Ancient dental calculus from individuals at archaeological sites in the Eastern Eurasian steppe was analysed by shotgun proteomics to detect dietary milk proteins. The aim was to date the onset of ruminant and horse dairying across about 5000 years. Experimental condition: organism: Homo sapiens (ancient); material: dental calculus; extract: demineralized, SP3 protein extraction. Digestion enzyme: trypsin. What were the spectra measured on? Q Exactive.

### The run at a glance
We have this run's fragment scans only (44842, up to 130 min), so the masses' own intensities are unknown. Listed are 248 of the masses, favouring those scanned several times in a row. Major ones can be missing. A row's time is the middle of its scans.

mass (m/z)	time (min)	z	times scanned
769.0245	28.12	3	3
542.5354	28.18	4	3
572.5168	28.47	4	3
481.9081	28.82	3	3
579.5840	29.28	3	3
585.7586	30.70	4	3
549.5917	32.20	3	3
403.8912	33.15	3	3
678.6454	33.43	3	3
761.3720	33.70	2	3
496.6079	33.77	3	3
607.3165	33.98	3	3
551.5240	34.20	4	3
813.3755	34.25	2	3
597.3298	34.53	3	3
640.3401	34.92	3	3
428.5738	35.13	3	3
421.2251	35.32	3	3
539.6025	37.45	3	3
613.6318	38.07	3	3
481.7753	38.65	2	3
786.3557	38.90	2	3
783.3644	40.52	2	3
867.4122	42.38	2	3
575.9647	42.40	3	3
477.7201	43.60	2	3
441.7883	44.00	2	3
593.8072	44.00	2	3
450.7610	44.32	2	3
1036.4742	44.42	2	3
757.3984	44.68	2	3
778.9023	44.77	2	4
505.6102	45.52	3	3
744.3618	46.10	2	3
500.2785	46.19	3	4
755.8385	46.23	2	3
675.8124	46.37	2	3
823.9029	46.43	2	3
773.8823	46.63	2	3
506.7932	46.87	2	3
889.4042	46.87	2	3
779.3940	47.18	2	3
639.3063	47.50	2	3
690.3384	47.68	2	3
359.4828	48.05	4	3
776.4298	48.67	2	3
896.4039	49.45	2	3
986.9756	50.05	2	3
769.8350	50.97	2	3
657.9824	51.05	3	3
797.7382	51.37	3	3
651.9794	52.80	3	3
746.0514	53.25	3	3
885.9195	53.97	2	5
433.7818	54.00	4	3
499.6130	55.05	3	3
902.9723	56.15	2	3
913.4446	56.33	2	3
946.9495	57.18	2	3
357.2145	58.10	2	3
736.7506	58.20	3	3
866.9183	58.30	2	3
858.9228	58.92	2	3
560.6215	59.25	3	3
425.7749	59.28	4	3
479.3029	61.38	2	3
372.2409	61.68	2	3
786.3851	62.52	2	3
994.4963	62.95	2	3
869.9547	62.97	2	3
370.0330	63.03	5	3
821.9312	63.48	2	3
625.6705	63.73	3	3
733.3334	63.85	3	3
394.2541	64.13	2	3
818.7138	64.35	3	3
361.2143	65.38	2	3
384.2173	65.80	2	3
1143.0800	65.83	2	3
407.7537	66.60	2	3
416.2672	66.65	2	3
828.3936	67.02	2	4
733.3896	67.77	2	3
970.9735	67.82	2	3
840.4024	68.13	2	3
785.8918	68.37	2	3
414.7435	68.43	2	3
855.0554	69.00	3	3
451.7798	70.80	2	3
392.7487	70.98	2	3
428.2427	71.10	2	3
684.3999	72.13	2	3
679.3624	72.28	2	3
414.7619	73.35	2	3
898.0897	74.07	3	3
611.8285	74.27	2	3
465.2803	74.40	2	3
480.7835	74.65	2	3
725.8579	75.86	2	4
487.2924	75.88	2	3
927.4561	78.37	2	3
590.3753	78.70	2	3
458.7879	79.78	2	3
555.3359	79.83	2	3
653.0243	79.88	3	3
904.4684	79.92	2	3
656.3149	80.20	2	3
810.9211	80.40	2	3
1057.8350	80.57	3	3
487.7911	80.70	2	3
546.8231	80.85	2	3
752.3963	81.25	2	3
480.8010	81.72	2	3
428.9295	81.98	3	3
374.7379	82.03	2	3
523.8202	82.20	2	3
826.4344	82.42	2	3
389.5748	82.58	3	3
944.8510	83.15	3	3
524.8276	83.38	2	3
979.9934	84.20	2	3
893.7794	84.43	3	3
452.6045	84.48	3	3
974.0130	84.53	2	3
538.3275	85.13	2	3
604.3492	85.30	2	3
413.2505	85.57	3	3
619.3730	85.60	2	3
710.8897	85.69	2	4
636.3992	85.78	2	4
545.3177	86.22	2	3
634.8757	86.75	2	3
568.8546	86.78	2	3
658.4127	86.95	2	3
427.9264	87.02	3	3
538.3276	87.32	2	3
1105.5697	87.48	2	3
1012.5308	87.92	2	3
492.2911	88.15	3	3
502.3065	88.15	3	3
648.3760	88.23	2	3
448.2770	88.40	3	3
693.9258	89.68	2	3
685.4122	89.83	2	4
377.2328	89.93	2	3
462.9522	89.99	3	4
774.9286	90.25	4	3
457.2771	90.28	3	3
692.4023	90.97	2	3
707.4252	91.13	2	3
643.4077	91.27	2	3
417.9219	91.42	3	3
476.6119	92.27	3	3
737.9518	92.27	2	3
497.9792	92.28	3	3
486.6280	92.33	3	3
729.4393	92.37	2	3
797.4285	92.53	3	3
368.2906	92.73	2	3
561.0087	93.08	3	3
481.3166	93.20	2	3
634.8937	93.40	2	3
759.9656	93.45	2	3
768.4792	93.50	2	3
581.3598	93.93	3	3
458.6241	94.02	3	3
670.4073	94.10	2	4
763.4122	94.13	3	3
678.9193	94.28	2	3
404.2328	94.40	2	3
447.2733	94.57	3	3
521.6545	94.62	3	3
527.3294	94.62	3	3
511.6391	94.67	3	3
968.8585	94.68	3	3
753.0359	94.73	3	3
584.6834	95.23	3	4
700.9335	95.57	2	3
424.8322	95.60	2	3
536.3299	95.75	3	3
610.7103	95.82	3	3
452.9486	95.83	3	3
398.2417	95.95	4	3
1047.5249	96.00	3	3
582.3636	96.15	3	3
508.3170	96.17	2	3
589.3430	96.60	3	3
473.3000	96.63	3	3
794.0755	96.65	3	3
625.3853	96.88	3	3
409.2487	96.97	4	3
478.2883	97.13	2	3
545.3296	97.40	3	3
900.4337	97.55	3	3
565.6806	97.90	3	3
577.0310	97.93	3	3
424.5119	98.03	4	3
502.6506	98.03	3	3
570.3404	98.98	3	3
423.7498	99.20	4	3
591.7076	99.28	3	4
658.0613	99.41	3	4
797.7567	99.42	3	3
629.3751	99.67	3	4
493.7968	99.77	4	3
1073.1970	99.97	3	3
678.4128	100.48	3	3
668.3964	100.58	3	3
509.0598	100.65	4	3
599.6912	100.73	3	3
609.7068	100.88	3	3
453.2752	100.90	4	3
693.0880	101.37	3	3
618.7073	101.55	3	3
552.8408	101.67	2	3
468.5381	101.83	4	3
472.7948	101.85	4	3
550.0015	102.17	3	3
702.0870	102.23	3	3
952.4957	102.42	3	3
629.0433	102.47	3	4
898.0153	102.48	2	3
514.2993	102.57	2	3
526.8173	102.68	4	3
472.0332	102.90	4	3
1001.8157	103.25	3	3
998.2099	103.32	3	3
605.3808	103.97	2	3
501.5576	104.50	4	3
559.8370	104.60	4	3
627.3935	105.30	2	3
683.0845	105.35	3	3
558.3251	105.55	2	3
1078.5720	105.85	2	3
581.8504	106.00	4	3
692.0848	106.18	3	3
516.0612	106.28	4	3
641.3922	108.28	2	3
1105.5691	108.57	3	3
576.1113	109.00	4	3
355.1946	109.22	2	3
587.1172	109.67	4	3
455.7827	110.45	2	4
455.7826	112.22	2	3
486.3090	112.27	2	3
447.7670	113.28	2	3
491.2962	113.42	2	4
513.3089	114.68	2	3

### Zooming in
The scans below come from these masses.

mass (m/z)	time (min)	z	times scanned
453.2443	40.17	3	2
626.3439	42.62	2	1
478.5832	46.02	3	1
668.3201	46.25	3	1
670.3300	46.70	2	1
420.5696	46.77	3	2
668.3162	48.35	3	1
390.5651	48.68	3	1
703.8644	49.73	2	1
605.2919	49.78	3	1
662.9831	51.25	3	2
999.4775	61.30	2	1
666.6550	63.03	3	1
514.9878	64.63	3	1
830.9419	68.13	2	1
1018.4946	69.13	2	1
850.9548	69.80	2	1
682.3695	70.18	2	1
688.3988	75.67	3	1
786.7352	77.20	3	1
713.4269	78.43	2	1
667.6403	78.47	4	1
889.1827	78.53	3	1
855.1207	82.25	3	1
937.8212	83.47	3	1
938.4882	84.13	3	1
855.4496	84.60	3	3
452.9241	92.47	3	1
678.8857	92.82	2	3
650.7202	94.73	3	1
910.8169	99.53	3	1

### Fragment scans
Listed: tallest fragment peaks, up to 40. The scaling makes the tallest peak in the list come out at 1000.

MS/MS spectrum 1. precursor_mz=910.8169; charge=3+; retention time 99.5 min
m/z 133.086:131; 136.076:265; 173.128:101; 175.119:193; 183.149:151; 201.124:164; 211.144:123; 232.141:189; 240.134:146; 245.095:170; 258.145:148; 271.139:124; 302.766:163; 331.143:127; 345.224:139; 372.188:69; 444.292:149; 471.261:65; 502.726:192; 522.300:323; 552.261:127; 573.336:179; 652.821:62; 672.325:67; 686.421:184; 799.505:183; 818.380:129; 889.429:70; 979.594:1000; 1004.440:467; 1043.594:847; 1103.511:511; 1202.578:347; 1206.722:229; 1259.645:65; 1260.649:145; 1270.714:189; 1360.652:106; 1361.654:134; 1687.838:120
Likeliest peptide: FAAEREDADVVTGVNLPM[Oxidation]LIEVLGR, fairly confident
Explained peaks:
  175.12 y1
  232.14 y2
  240.13 internal VTG-18
  258.15 internal VTG
  271.14 internal GVN
  345.22 y3
  372.19 internal TGVN
  444.29 y4
  471.26 internal LPM[Oxidation]L
  522.30 y9^2+
  573.34 y5
  686.42 y6
  799.51 y7
  979.59 y9-64
  1043.59 y9
  1206.72 y11-64
  1270.71 y11
  1687.84 b16

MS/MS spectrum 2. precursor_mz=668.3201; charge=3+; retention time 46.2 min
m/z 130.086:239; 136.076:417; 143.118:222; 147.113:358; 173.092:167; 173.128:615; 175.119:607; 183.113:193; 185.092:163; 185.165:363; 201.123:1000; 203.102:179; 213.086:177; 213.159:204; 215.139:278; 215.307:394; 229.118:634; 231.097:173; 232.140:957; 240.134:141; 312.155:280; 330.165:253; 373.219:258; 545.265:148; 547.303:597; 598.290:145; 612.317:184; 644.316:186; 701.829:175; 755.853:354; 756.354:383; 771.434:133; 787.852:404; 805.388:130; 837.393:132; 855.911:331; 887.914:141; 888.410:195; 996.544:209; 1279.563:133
Likeliest peptide: VETVGDDISWM[Oxidation]RPGPDGR, fairly confident
Explained peaks:
  175.12 y1
  185.09 internal PD-28
  201.12 a2
  203.10 internal ET-28
  213.09 internal PD
  229.12 b2
  231.10 internal ET
  232.14 y2
  312.16 b3-18
  330.17 b3
  598.29 y6
  612.32 y11-64^2+
  644.32 y11^2+
  701.83 y12^2+
  755.85 y14-64^2+
  756.35 y14-64^2+ M+1
  787.85 y14^2+
  805.39 y15-64^2+
  837.39 y15^2+
  855.91 y16-64^2+
  887.91 y16^2+
  888.41 y16^2+ M+1

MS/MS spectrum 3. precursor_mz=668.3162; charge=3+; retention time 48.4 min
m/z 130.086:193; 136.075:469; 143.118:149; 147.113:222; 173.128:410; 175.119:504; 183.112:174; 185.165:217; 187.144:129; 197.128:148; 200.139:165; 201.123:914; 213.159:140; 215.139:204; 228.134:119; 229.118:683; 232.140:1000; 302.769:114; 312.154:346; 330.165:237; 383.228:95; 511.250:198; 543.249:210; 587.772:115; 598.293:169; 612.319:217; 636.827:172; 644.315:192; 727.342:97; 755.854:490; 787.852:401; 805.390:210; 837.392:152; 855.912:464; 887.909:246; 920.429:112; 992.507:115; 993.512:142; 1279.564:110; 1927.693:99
The same precursor as scan 2, but 2 min later. Recurring here: scan 2's b3, y1, y2, y6, y11^2+, y14^2+, y15^2+ and y16^2+.
Likeliest peptide: VETVGDDISWM[Oxidation]RPGPDGR, fairly confident
Explained peaks:
  175.12 y1
  201.12 a2
  229.12 b2
  232.14 y2
  312.15 b3-18
  330.17 b3
  587.77 y10^2+
  598.29 y6
  612.32 y11-64^2+
  644.32 y11^2+
  755.85 y14-64^2+
  787.85 y14^2+
  805.39 y15-64^2+
  837.39 y15^2+
  855.91 y16-64^2+
  887.91 y16^2+

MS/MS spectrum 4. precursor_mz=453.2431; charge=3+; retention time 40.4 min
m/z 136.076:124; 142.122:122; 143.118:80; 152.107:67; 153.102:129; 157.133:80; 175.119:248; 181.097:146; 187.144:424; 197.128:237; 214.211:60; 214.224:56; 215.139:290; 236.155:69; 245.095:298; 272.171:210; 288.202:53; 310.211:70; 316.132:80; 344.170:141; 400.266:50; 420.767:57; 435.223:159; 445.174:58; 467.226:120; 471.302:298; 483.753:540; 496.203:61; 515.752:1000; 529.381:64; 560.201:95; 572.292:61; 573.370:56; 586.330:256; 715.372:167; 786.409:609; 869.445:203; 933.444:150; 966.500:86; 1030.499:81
Likeliest peptide: LTIPM[Oxidation]AEN[Deamidated]AKPR, confident
Explained peaks:
  175.12 y1
  187.14 a2
  197.13 b2-18
  215.14 b2
  236.16 y4^2+
  245.10 internal PM[Oxidation]
  272.17 y2
  310.21 b3-18
  316.13 internal PM[Oxidation]A
  344.17 y9^3+
  400.27 y3
  445.17 internal PM[Oxidation]AE
  467.23 y8^2+
  471.30 y4
  483.75 y9-64^2+
  515.75 y9^2+
  560.20 internal PM[Oxidation]AEN[Deamidated]
  572.29 y10^2+
  586.33 y5
  715.37 y6
  786.41 y7
  869.45 y8-64
  933.44 y8
  966.50 y9-64
  1030.50 y9

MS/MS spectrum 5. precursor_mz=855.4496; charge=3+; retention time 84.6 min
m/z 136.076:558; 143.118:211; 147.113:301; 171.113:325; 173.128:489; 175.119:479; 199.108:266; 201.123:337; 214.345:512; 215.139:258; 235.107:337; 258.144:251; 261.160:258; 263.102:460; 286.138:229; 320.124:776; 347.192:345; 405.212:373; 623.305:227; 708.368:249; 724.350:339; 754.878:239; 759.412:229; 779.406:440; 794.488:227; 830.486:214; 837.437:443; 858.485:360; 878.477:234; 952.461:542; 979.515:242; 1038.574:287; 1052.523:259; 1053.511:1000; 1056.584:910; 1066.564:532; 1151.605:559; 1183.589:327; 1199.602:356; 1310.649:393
Likeliest peptide: FDGLAVRVPTPTGSLTDLTFQ[Deamidated]AEK, confident
Explained peaks:
  143.12 internal GL-28
  147.11 y1
  171.11 internal GL
  173.13 internal SL-28
  199.11 internal PT
  201.12 internal SL
  215.14 internal LT
  235.11 a2
  258.14 y2-18
  263.10 b2
  286.14 internal DGL
  320.12 b3
  347.19 y3
  623.31 y5
  724.35 y6
  754.88 y14^2+
  759.41 b7
  830.49 a8
  837.44 y7
  858.49 b8
  952.46 y8
  1038.57 b10-18
  1053.51 y9
  1056.58 b10
  1066.56 y20^2+
  1151.61 y22^2+
  1310.65 y12

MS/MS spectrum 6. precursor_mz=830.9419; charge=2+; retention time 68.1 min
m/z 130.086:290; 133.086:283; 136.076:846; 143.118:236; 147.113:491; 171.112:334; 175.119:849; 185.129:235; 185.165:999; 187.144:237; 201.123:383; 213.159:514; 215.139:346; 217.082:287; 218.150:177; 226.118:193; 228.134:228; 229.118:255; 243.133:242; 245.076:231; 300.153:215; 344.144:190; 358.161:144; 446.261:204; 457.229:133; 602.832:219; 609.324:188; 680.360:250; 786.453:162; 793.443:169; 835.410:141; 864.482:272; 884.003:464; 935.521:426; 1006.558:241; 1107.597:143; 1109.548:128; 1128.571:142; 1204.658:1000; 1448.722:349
Likeliest peptide: IVN[Deamidated]EPTAAALAYGLEK, confident
Explained peaks:
  130.09 y1-17
  136.08 Imm-Y
  143.12 internal GL-28
  147.11 y1
  171.11 internal GL
  185.13 internal AL
  185.17 a2
  213.16 b2
  215.14 internal LE-28
  217.08 internal N[Deamidated]E-28
  243.13 internal LE
  245.08 internal N[Deamidated]E
  300.15 internal GLE
  344.14 internal VN[Deamidated]E
  446.26 y4
  457.23 b4
  602.83 y12^2+
  609.32 y5
  680.36 y6
  793.44 y7
  864.48 y8
  935.52 y9
  1006.56 y10
  1107.60 y11
  1204.66 y12
  1448.72 y14

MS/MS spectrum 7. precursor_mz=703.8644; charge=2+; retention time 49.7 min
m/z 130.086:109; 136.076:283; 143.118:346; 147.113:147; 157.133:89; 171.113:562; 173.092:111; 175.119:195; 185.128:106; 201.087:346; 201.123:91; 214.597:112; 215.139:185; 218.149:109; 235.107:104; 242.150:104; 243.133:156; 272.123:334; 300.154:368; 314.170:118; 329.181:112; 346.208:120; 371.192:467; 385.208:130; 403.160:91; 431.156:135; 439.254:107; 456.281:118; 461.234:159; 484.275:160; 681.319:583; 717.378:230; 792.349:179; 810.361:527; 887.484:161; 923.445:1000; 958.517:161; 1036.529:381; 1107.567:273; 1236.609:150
Likeliest peptide: no peptide assigned

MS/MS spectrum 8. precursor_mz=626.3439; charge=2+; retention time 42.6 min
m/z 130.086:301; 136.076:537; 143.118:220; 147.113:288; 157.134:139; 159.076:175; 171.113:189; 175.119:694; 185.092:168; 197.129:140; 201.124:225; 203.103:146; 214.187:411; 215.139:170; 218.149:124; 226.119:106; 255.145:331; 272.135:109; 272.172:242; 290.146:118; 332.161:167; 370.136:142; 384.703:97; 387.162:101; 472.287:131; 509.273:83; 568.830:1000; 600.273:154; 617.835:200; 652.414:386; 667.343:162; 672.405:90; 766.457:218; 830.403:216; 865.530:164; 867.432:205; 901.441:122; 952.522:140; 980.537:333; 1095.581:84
Likeliest peptide: N[Deamidated]RN[Deamidated]VNPVALPR, confident
Explained peaks:
  143.12 internal VA-28
  171.11 internal VA
  175.12 y1
  197.13 internal PV
  255.15 y2-17
  272.14 b2
  272.17 y2
  370.14 b3-17
  387.16 b3
  568.83 y10^2+
  600.27 b5
  617.84 prec-17^2+
  652.41 y6
  766.46 y7
  865.53 y8
  867.43 b8

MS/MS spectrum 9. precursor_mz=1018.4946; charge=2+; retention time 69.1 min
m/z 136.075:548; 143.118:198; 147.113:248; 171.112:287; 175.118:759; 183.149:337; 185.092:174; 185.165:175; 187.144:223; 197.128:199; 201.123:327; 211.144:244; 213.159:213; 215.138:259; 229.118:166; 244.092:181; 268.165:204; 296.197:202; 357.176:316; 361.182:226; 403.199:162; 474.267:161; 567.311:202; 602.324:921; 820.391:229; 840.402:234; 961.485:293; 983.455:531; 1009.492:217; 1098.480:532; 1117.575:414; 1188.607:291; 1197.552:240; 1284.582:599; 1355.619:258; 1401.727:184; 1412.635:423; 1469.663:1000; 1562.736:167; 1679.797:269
Likeliest peptide: IGADPLGGASVDYW[Dioxidation]GAIGER, fairly confident
Explained peaks:
  136.08 Imm-Y
  143.12 a2
  171.11 b2
  175.12 y1
  183.15 internal PL-28
  211.14 internal PL
  244.09 internal GAD
  268.17 internal PLG
  357.18 b4
  361.18 y3
  474.27 y4
  567.31 b6
  602.32 y6
  820.39 y7
  840.40 y16^2+
  983.46 y8
  1098.48 y9
  1197.55 y10
  1284.58 y11
  1355.62 y12
  1412.64 y13
  1469.66 y14
  1679.80 y16

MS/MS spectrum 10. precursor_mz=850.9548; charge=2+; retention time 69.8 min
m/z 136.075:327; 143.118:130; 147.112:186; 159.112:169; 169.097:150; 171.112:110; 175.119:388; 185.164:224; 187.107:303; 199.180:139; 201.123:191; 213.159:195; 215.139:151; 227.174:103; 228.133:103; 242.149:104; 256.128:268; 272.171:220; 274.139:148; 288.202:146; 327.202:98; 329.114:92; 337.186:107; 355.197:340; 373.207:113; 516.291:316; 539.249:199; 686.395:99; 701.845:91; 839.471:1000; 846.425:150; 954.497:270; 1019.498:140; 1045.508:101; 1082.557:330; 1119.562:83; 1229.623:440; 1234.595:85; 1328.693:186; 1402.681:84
Likeliest peptide: SVSVVFQDPATALNPR, confident
Explained peaks:
  159.11 a2
  169.10 b2-18
  175.12 y1
  187.11 b2
  228.13 internal LN
  256.13 b3-18
  272.17 y2
  274.14 b3
  355.20 b4-18
  373.21 b4
  839.47 y8
  954.50 y9
  1082.56 y10
  1229.62 y11
  1328.69 y12

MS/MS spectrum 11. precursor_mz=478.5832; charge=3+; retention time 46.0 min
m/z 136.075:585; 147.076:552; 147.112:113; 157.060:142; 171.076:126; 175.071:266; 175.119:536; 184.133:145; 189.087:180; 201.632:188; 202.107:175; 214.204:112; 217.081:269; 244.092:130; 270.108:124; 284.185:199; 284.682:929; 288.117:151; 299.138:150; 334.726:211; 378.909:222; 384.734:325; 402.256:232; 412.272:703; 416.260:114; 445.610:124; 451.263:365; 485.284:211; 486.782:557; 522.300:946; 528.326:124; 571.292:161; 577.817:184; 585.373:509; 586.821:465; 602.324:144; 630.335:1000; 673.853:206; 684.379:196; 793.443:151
Likeliest peptide: SSSEAATLVADARR, confident
Explained peaks:
  147.08 a2
  157.06 b2-18
  175.07 b2
  175.12 y1
  189.09 internal SE-28
  201.63 y3^2+
  217.08 internal SE
  244.09 b3-18
  270.11 internal SEA-18
  288.12 internal SEA
  402.26 y3
  451.26 y8^2+
  486.78 y9^2+
  522.30 y10^2+
  571.29 y5-17
  577.82 y11-18^2+
  586.82 y11^2+
  630.34 y12^2+
  673.85 y13^2+

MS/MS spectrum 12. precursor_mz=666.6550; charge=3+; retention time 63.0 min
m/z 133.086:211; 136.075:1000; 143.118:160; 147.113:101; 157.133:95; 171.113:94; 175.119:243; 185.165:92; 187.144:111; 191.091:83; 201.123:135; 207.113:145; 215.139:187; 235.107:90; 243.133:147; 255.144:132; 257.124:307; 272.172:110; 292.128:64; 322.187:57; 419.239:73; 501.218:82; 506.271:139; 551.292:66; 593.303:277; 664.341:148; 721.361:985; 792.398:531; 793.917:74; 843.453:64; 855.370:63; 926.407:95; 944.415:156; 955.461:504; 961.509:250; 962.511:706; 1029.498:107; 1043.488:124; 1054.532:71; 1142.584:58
Likeliest peptide: IEEELGDSAVYAGASSFPR, confident
Explained peaks:
  136.08 Imm-Y
  143.12 internal LG-28
  171.11 internal LG
  175.12 y1
  207.11 internal YA-28
  215.14 a2
  235.11 internal YA
  243.13 b2
  255.14 y2-17
  272.17 y2
  292.13 internal YAG
  419.24 y3
  501.22 b4
  506.27 y4
  593.30 y5
  664.34 y6
  721.36 y7
  792.40 y8
  855.37 b8-18
  926.41 b9-18
  944.42 b9
  955.46 y9
  1043.49 b10
  1054.53 y10

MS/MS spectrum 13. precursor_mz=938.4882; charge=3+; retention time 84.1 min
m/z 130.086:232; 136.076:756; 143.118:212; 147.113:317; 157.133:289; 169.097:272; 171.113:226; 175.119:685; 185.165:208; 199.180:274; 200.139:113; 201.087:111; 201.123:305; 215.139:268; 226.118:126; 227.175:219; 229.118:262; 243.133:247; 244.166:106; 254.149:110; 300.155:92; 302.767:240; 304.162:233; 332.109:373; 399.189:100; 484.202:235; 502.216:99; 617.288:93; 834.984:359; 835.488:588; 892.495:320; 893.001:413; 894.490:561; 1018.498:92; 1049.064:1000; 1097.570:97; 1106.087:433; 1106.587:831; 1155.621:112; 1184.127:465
Likeliest peptide: ESDLGVNPTDDGTIIRVTLPALTEER via the M+2 peak, fairly confident
Explained peaks:
  175.12 y1
  304.16 y2
  332.11 b3
  484.20 b5-18
  502.22 b5
  834.98 y15^2+
  835.49 y15^2+ M+1
  892.50 y16^2+
  893.00 y16^2+ M+1
  1049.06 y19^2+
  1097.57 y20-17^2+
  1106.09 y20^2+
  1106.59 y20^2+ M+1
  1155.62 y21^2+
  1184.13 y22^2+

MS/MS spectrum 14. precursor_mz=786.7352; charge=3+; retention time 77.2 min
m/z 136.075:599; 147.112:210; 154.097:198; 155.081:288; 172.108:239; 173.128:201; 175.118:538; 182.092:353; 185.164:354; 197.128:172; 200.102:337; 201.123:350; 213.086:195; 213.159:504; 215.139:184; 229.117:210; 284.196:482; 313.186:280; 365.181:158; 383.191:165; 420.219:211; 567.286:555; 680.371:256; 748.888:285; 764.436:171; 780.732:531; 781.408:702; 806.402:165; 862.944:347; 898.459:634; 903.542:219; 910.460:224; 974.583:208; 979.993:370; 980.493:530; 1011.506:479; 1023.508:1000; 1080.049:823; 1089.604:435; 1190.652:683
Likeliest peptide: QALSYAIDRDTITETIFSGTR, confident
Explained peaks:
  136.08 Imm-Y
  172.11 a2
  173.13 internal LS-28
  175.12 y1
  182.09 b2-18
  197.13 internal TI-18
  200.10 b2
  201.12 internal LS
  215.14 internal TI
  229.12 internal ID
  313.19 b3
  383.19 b4-17
  420.22 y4
  567.29 y5
  680.37 y6
  748.89 y13^2+
  780.73 prec-18^3+
  806.40 y14^2+
  862.94 y15^2+
  898.46 y16^2+
  910.46 y8
  979.99 y17^2+
  980.49 y17^2+ M+1
  1011.51 y9
  1023.51 y18^2+
  1080.05 y19^2+

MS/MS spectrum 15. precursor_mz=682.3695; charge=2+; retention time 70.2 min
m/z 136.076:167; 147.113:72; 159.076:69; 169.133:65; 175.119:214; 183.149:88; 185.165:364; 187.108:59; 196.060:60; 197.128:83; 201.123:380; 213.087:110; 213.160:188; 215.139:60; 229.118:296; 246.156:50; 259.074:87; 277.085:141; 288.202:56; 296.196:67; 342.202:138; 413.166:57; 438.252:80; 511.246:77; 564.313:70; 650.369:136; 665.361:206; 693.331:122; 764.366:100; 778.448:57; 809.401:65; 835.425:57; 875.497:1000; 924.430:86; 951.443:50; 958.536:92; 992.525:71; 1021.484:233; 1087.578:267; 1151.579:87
Likeliest peptide: IVEM[Oxidation]PITFLER, confident
Explained peaks:
  175.12 y1
  185.17 a2
  197.13 internal IT-18
  201.12 internal VE-28
  213.16 b2
  215.14 internal IT
  229.12 internal VE
  259.07 internal EM[Oxidation]-18
  277.09 internal EM[Oxidation]
  342.20 b3
  438.25 y7^2+
  564.31 y4
  650.37 prec-64^2+
  665.36 y5
  778.45 y6
  875.50 y7
  958.54 y8-64
  1087.58 y9-64
  1151.58 y9

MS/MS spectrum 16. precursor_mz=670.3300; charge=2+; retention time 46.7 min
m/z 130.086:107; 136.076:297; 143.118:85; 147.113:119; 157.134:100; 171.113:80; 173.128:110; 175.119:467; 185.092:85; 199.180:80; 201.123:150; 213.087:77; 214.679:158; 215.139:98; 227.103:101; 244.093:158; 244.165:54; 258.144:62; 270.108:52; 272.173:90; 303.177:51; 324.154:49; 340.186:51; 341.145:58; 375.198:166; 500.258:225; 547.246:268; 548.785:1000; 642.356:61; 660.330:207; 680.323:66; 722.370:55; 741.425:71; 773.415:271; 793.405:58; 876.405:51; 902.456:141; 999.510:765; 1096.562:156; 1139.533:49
Likeliest peptide: AGDPPQ[Deamidated]LIGN[Deamidated]AER, confident
Explained peaks:
  143.12 internal IG-28
  171.11 internal IG
  175.12 y1
  185.09 internal DP-28
  213.09 internal DP
  227.10 internal PQ[Deamidated]
  244.09 b3
  270.11 internal GDP
  324.15 internal PPQ[Deamidated]
  340.19 internal PQ[Deamidated]L
  341.15 b4
  375.20 y3
  500.26 y9^2+
  547.25 y5
  548.79 y10^2+
  660.33 y6
  680.32 b7
  773.42 y7
  793.41 b8
  902.46 y8
  999.51 y9
  1096.56 y10

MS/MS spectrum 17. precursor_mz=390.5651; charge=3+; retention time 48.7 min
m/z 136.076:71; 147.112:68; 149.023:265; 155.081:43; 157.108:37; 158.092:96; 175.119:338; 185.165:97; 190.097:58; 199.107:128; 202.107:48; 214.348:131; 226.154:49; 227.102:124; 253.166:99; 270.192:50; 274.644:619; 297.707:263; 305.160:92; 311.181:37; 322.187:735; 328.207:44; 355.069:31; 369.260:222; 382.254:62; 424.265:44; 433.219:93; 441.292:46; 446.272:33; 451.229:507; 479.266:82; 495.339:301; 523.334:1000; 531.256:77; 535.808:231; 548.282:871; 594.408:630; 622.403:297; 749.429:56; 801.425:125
Likeliest peptide: VLRPGVPEFR, confident
Explained peaks:
  155.08 internal PG
  157.11 y1-18
  158.09 y1-17
  175.12 y1
  185.17 a2
  199.11 internal PE-28
  227.10 internal PE
  253.17 b5-18^2+
  270.19 internal LR
  274.64 y4^2+
  305.16 y2-17
  311.18 internal RPG
  322.19 y2
  369.26 b3
  424.27 internal LRPG
  433.22 y3-18
  451.23 y3
  479.27 y8^2+
  495.34 a5
  523.33 b5
  531.26 y4-17
  535.81 y9^2+
  548.28 y4
  594.41 a6
  622.40 b6
  801.43 y7

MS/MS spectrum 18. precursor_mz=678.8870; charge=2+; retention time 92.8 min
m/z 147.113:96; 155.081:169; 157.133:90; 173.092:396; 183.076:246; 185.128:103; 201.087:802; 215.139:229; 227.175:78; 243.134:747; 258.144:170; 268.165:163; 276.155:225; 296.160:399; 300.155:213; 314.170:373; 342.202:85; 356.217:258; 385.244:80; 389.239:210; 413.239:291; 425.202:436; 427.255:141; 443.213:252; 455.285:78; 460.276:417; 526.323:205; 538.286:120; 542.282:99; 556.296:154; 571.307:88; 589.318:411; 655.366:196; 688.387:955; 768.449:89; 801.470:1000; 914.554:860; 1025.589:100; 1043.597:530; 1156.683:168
Likeliest peptide: EALELIVEAIEK, confident
Explained peaks:
  147.11 y1
  157.13 internal AL-28
  173.09 a2
  183.08 b2-18
  185.13 internal AL
  201.09 b2
  215.14 internal LE-28
  227.18 internal LI
  243.13 internal LE
  258.14 y2-18
  276.16 y2
  296.16 b3-18
  300.16 internal VEA
  314.17 b3
  342.20 internal IVE
  356.22 internal LEL
  389.24 y3
  413.24 internal IVEA
  425.20 b4-18
  427.26 internal ALEL
  443.21 b4
  455.29 internal ELIV
  460.28 y4
  538.29 b5-18
  556.30 b5
  571.31 y5-18
  589.32 y5
  688.39 y6
  768.45 b7
  801.47 y7
  914.55 y8
  1025.59 y9-18
  1043.60 y9
  1156.68 y10

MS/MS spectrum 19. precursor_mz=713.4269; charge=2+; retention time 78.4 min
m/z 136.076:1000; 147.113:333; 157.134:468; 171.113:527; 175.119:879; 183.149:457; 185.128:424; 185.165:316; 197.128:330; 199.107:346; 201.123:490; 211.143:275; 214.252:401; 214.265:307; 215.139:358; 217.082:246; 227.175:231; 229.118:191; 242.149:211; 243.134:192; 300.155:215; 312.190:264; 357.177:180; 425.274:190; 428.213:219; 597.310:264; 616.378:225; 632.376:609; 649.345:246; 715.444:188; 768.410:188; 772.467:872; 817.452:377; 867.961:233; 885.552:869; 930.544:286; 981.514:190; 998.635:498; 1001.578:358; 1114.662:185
Likeliest peptide: LGAN[Deamidated]AILGVSLAVAR, tentative or LGAN[Deamidated]AILGVSIAVAR, tentative
Mass alone cannot separate the I and L versions.
Explained peaks under the best match:
  171.11 b2
  175.12 y1
  242.15 b3
  300.16 internal N[Deamidated]AI
  357.18 b4
  428.21 b5
  616.38 y6
  715.44 y7
  772.47 y8
  885.55 y9
  998.64 y10

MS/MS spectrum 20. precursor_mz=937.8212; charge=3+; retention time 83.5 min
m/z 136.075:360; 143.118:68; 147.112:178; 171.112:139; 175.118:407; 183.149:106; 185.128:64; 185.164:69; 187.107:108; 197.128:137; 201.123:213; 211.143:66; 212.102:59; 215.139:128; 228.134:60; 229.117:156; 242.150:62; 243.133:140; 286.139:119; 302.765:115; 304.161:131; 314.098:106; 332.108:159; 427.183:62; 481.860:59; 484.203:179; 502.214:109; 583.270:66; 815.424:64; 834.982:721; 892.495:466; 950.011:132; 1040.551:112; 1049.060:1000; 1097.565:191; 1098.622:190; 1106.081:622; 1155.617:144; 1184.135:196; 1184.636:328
Likeliest peptide: ESDLGVNPTDDGTIIRVTLPALTEER, fairly confident
Explained peaks:
  143.12 internal LG-28
  171.11 internal LG
  175.12 y1
  183.15 internal LP-28
  185.13 internal AL
  197.13 internal TI-18
  201.12 internal VT
  211.14 internal LP
  212.10 internal NP
  215.14 internal TI
  229.12 internal DL
  286.14 internal DLG
  304.16 y2
  314.10 b3-18
  332.11 b3
  427.18 b4-18
  484.20 b5-18
  502.21 b5
  583.27 b6-18
  815.42 y7
  834.98 y15^2+
  892.50 y16^2+
  950.01 y17^2+
  1040.55 y19-17^2+
  1049.06 y19^2+
  1097.57 y20-17^2+
  1106.08 y20^2+
  1155.62 y21^2+
  1184.14 y22^2+
  1184.64 y22^2+ M+1

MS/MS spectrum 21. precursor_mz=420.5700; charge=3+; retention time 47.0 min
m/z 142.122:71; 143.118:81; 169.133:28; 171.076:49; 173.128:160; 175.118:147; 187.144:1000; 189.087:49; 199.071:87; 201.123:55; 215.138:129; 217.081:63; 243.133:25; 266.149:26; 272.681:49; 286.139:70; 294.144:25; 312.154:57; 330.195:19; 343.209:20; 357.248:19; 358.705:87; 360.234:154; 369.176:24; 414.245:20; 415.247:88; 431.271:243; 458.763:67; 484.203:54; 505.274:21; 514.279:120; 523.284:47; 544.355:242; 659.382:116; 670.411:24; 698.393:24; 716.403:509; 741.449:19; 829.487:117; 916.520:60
Likeliest peptide: TIESLGDLAGKR, confident
Explained peaks:
  173.13 internal SL-28
  175.12 y1
  187.14 a2
  189.09 internal ES-28
  199.07 internal ES-18
  201.12 internal SL
  215.14 b2
  217.08 internal ES
  243.13 internal IE
  272.68 y5^2+
  286.14 internal LGD
  330.20 y6^2+
  343.21 y3-17
  358.71 y7^2+
  360.23 y3
  414.25 y4-17
  415.25 y8^2+
  431.27 y4
  458.76 y9^2+
  514.28 y10-18^2+
  523.28 y10^2+
  544.36 y5
  659.38 y6
  698.39 y7-18
  716.40 y7
  829.49 y8
  916.52 y9

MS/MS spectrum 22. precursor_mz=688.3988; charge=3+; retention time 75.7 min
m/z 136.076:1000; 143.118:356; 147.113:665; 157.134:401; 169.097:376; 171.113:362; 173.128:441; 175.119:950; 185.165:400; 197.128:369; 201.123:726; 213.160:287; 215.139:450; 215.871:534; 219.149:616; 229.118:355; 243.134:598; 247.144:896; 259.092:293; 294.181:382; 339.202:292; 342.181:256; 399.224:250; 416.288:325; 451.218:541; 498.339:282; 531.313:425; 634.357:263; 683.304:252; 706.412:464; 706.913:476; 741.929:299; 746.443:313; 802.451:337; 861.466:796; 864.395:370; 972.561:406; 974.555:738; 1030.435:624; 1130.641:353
Likeliest peptide: QPIELAPALGVIDSKDGVIK, confident
Explained peaks:
  147.11 y1
  339.20 b3
  416.29 y4
  451.22 b4-17
  531.31 y5
  634.36 b6-18
  706.41 y14^2+
  706.91 y14^2+ M+1
  741.93 y15^2+
  746.44 y7
  802.45 b8-18
  861.47 y8
  974.56 y9
  1130.64 y11

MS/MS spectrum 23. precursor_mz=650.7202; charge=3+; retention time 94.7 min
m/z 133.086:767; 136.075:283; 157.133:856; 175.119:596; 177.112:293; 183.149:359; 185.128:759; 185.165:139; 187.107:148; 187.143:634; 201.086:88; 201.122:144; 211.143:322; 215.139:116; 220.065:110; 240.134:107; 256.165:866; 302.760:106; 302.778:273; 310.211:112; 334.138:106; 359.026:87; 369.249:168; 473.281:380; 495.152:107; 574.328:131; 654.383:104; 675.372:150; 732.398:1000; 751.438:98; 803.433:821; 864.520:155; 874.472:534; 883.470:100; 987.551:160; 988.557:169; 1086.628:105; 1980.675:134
Likeliest peptide: ALALVDAPIVIAAGTTGGLAR, confident
Explained peaks:
  157.13 a2
  175.12 y1
  183.15 internal PI-28
  185.13 b2
  211.14 internal PI
  256.17 b3
  310.21 internal PIV
  369.25 b4
  473.28 y5
  574.33 y6
  654.38 b7
  675.37 y7
  732.40 y8
  751.44 b8
  803.43 y9
  864.52 b9
  874.47 y10
  987.55 y11
  988.56 y11 M+1
  1086.63 y12

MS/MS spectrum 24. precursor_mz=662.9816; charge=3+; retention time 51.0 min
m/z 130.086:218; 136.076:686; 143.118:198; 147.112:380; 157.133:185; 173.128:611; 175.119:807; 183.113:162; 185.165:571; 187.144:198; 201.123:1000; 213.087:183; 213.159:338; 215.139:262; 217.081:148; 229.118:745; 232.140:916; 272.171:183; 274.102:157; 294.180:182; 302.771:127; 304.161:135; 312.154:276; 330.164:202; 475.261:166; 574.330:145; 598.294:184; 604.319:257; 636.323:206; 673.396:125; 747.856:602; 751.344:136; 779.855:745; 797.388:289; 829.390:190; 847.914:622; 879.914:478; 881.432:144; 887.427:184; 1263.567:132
Relative to scan 3, the neutral mass is about 16.00 Da lighter. Recurring here: scan 3's b2, b3, y1, y2 and y6. Moved by the same mass, divided by the ion's charge: scan 3's y11^2+ to 636.32, y14^2+ to 779.86, y16^2+ to 879.91.
Likeliest peptide: VETVGDDISWMRPGPDGR, confident
Explained peaks:
  175.12 y1
  201.12 a2
  213.09 internal PD
  229.12 b2
  232.14 y2
  312.15 b3-18
  330.16 b3
  598.29 y6
  636.32 y11^2+
  751.34 y13^2+
  779.86 y14^2+
  829.39 b8
  879.91 y16^2+

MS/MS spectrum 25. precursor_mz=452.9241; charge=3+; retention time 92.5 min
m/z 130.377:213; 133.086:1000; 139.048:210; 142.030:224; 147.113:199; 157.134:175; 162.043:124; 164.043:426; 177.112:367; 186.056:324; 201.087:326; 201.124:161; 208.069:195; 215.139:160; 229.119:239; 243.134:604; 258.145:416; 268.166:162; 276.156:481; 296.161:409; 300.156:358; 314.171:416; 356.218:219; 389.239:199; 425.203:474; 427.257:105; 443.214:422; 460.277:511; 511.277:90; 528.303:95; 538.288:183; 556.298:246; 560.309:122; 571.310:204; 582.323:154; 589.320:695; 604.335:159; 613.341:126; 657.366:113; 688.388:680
The same neutral mass as scan 18, at another charge and at about the same time. Recurring here: that scan's b4, b5, y1, y2, y3, y4, y5 and y6.
Likeliest peptide: EALELIVEAIEK, confident
Explained peaks:
  147.11 y1
  201.09 b2
  201.12 internal VE-28
  215.14 internal LE-28
  229.12 internal VE
  243.13 internal LE
  258.15 y2-18
  276.16 y2
  296.16 b3-18
  300.16 internal VEA
  314.17 b3
  356.22 internal LEL
  389.24 y3
  425.20 b4-18
  427.26 internal ALEL
  443.21 b4
  460.28 y4
  528.30 a5
  538.29 b5-18
  556.30 b5
  571.31 y5-18
  589.32 y5
  688.39 y6

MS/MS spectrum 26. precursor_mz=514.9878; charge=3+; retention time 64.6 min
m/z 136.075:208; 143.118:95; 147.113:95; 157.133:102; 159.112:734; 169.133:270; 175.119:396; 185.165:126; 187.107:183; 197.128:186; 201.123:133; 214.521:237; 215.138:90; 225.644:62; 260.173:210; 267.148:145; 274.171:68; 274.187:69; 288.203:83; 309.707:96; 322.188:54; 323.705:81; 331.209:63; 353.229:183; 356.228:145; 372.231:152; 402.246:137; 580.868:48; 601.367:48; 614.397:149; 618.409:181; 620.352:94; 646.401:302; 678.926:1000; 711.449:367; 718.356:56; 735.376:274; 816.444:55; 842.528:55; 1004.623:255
Likeliest peptide: SVPVRPPVPVLAGVR, confident
Explained peaks:
  159.11 a2
  169.13 internal VP-28
  175.12 y1
  187.11 b2
  197.13 internal VP
  274.19 y2
  331.21 y3
  353.23 internal PVR
  356.23 y7^2+
  402.25 y4
  580.87 y11^2+
  614.40 y6
  646.40 internal PVRPPV
  678.93 y13^2+
  711.45 y7
  1004.62 y10

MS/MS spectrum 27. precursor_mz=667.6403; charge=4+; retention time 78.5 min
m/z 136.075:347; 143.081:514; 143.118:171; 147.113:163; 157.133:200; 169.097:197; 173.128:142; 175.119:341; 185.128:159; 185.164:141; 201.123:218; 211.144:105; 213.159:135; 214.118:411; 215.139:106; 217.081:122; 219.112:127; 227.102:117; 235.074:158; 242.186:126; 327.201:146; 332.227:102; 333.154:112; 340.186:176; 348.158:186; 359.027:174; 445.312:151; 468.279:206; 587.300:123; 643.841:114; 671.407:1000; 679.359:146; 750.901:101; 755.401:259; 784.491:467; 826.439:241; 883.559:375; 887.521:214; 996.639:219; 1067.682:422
Likeliest peptide: AAALSM[Oxidation]IPTKTGAAQAVALVIPELKGK via the M+2 peak, leaning or AAALSMIP[Oxidation]TKTGAAQAVALVIPELKGK via the M+2 peak, doubtful
The doubt is over which residue is modified.
Explained peaks under the best match:
  143.08 b2
  147.11 y1
  157.13 internal AL-28
  173.13 internal LS-28
  185.13 internal AL
  185.16 internal LV-28
  201.12 internal LS
  211.14 internal IP
  213.16 internal LV
  214.12 b3
  227.10 internal PE
  235.07 internal SM[Oxidation]
  242.19 internal LK
  327.20 b4
  332.23 y3
  340.19 internal IPE
  348.16 internal LSM[Oxidation]
  445.31 y4
  468.28 internal PELK
  671.41 y6
  784.49 y7
  826.44 b18-18^2+
  883.56 y8
  996.64 y9
  1067.68 y10

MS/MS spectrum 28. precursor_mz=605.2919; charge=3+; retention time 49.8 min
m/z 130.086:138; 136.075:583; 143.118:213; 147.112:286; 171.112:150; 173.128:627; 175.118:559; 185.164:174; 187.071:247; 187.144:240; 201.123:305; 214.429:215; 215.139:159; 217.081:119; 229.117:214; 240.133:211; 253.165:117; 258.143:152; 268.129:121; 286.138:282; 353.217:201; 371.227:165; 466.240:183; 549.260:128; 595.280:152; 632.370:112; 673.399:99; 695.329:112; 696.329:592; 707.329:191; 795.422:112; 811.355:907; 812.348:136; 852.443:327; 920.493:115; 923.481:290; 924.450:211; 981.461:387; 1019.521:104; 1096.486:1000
Likeliest peptide: SISM[Oxidation]N[Deamidated]PFTEDGKEALR via the M+2 peak, doubtful
Explained peaks:
  173.13 a2
  175.12 y1
  201.12 b2
  673.40 y6

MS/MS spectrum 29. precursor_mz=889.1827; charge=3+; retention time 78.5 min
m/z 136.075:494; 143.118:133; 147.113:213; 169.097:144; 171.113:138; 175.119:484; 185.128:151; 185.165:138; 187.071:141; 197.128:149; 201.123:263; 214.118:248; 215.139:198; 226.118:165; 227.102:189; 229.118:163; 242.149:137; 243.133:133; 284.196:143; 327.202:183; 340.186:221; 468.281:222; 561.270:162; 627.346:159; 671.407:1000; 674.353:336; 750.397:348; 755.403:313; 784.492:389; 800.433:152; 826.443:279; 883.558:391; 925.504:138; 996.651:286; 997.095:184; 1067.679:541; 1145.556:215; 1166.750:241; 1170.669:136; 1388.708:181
Likeliest peptide: AAALSM[Oxidation]IPTKTGAAQAVALVIPELKGK, fairly confident
Explained peaks:
  143.12 internal AV-28
  147.11 y1
  171.11 internal AV
  185.13 internal AL
  201.12 internal LS
  214.12 b3
  215.14 internal EL-28
  227.10 internal PE
  242.15 internal AVA
  243.13 internal EL
  284.20 internal VAL
  327.20 b4
  340.19 internal IPE
  468.28 internal PELK
  561.27 b6
  671.41 y6
  674.35 b7
  750.40 b16^2+
  784.49 y7
  826.44 b18-18^2+
  883.56 y8
  996.65 y9
  1067.68 y10
  1166.75 y11

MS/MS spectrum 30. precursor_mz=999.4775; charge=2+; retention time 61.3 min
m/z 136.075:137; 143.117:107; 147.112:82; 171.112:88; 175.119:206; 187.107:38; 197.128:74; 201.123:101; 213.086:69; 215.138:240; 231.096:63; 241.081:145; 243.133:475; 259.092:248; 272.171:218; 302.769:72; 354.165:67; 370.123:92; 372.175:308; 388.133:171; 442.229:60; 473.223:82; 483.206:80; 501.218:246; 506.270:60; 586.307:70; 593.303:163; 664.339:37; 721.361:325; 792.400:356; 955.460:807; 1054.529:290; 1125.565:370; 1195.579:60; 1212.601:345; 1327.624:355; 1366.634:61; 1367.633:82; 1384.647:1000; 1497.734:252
Same neutral mass as scan 12, at another charge, but 2 min earlier. The peaks in common include scan 12's y2, y4, y5, y6, y7, y8, y9 and y10.
Likeliest peptide: IEEELGDSAVYAGASSFPR, confident
Explained peaks:
  136.08 Imm-Y
  143.12 internal LG-28
  171.11 internal LG
  175.12 y1
  215.14 a2
  231.10 internal EE-28
  241.08 internal EE-18
  243.13 b2
  259.09 internal EE
  272.17 y2
  354.17 b3-18
  370.12 internal EEE-18
  372.18 b3
  388.13 internal EEE
  473.22 a4
  483.21 b4-18
  501.22 b4
  506.27 y4
  593.30 y5
  664.34 y6
  721.36 y7
  792.40 y8
  955.46 y9
  1054.53 y10
  1125.57 y11
  1195.58 y12-17
  1212.60 y12
  1327.62 y13
  1366.63 y14-18
  1367.63 y14-18 M+1
  1384.65 y14
  1497.73 y15

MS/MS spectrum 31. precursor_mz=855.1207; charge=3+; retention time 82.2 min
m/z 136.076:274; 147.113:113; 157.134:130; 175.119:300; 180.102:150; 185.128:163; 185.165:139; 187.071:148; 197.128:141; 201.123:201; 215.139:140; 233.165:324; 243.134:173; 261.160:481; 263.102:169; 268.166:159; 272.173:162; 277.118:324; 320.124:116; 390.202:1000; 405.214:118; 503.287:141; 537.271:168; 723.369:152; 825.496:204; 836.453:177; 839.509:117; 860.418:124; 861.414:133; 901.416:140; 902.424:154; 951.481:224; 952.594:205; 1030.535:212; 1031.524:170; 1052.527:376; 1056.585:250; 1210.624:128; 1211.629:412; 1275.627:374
Relative to scan 5, the neutral mass is about 0.99 Da lighter. Recurring here: scan 5's b2, b3, b10 and y1. Shifted by that mass: that scan's y6 to 723.37, y7 to 836.45, y8 to 951.48, y9 to 1052.53.
Likeliest peptide: FDGLAVRVPTPTGSLTDLTFQAEK, fairly confident
Explained peaks:
  147.11 y1
  263.10 b2
  320.12 b3
  723.37 y6
  836.45 y7
  951.48 y8
  1052.53 y9
  1056.59 b10

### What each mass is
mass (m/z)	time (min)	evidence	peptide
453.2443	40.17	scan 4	LTIPM[Oxidation]AEN[Deamidated]AKPR
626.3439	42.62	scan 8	N[Deamidated]RN[Deamidated]VNPVALPR
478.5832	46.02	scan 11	SSSEAATLVADARR
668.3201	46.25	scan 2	VETVGDDISWM[Oxidation]RPGPDGR
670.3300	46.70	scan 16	AGDPPQ[Deamidated]LIGN[Deamidated]AER
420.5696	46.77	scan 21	TIESLGDLAGKR
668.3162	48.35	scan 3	VETVGDDISWM[Oxidation]RPGPDGR
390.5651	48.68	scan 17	VLRPGVPEFR
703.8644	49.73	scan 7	unlabelled
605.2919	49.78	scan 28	SISM[Oxidation]N[Deamidated]PFTEDGKEALR via the M+2 peak (only a guess)
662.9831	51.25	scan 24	VETVGDDISWMRPGPDGR
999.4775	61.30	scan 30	IEEELGDSAVYAGASSFPR
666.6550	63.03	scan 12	IEEELGDSAVYAGASSFPR
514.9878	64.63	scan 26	SVPVRPPVPVLAGVR
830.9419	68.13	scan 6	IVN[Deamidated]EPTAAALAYGLEK
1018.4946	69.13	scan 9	IGADPLGGASVDYW[Dioxidation]GAIGER
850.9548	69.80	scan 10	SVSVVFQDPATALNPR
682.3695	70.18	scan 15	IVEM[Oxidation]PITFLER
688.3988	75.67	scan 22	QPIELAPALGVIDSKDGVIK
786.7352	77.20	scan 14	QALSYAIDRDTITETIFSGTR
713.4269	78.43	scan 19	LGAN[Deamidated]AILGVSLAVAR (I or L uncertain)
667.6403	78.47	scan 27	AAALSM[Oxidation]IPTKTGAAQAVALVIPELKGK via the M+2 peak (site uncertain)
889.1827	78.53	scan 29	AAALSM[Oxidation]IPTKTGAAQAVALVIPELKGK
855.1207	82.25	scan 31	FDGLAVRVPTPTGSLTDLTFQAEK
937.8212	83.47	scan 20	ESDLGVNPTDDGTIIRVTLPALTEER
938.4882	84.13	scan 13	ESDLGVNPTDDGTIIRVTLPALTEER via the M+2 peak
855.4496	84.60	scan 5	FDGLAVRVPTPTGSLTDLTFQ[Deamidated]AEK
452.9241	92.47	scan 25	EALELIVEAIEK
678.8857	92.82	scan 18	EALELIVEAIEK
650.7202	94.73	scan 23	ALALVDAPIVIAAGTTGGLAR
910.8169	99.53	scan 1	FAAEREDADVVTGVNLPM[Oxidation]LIEVLGR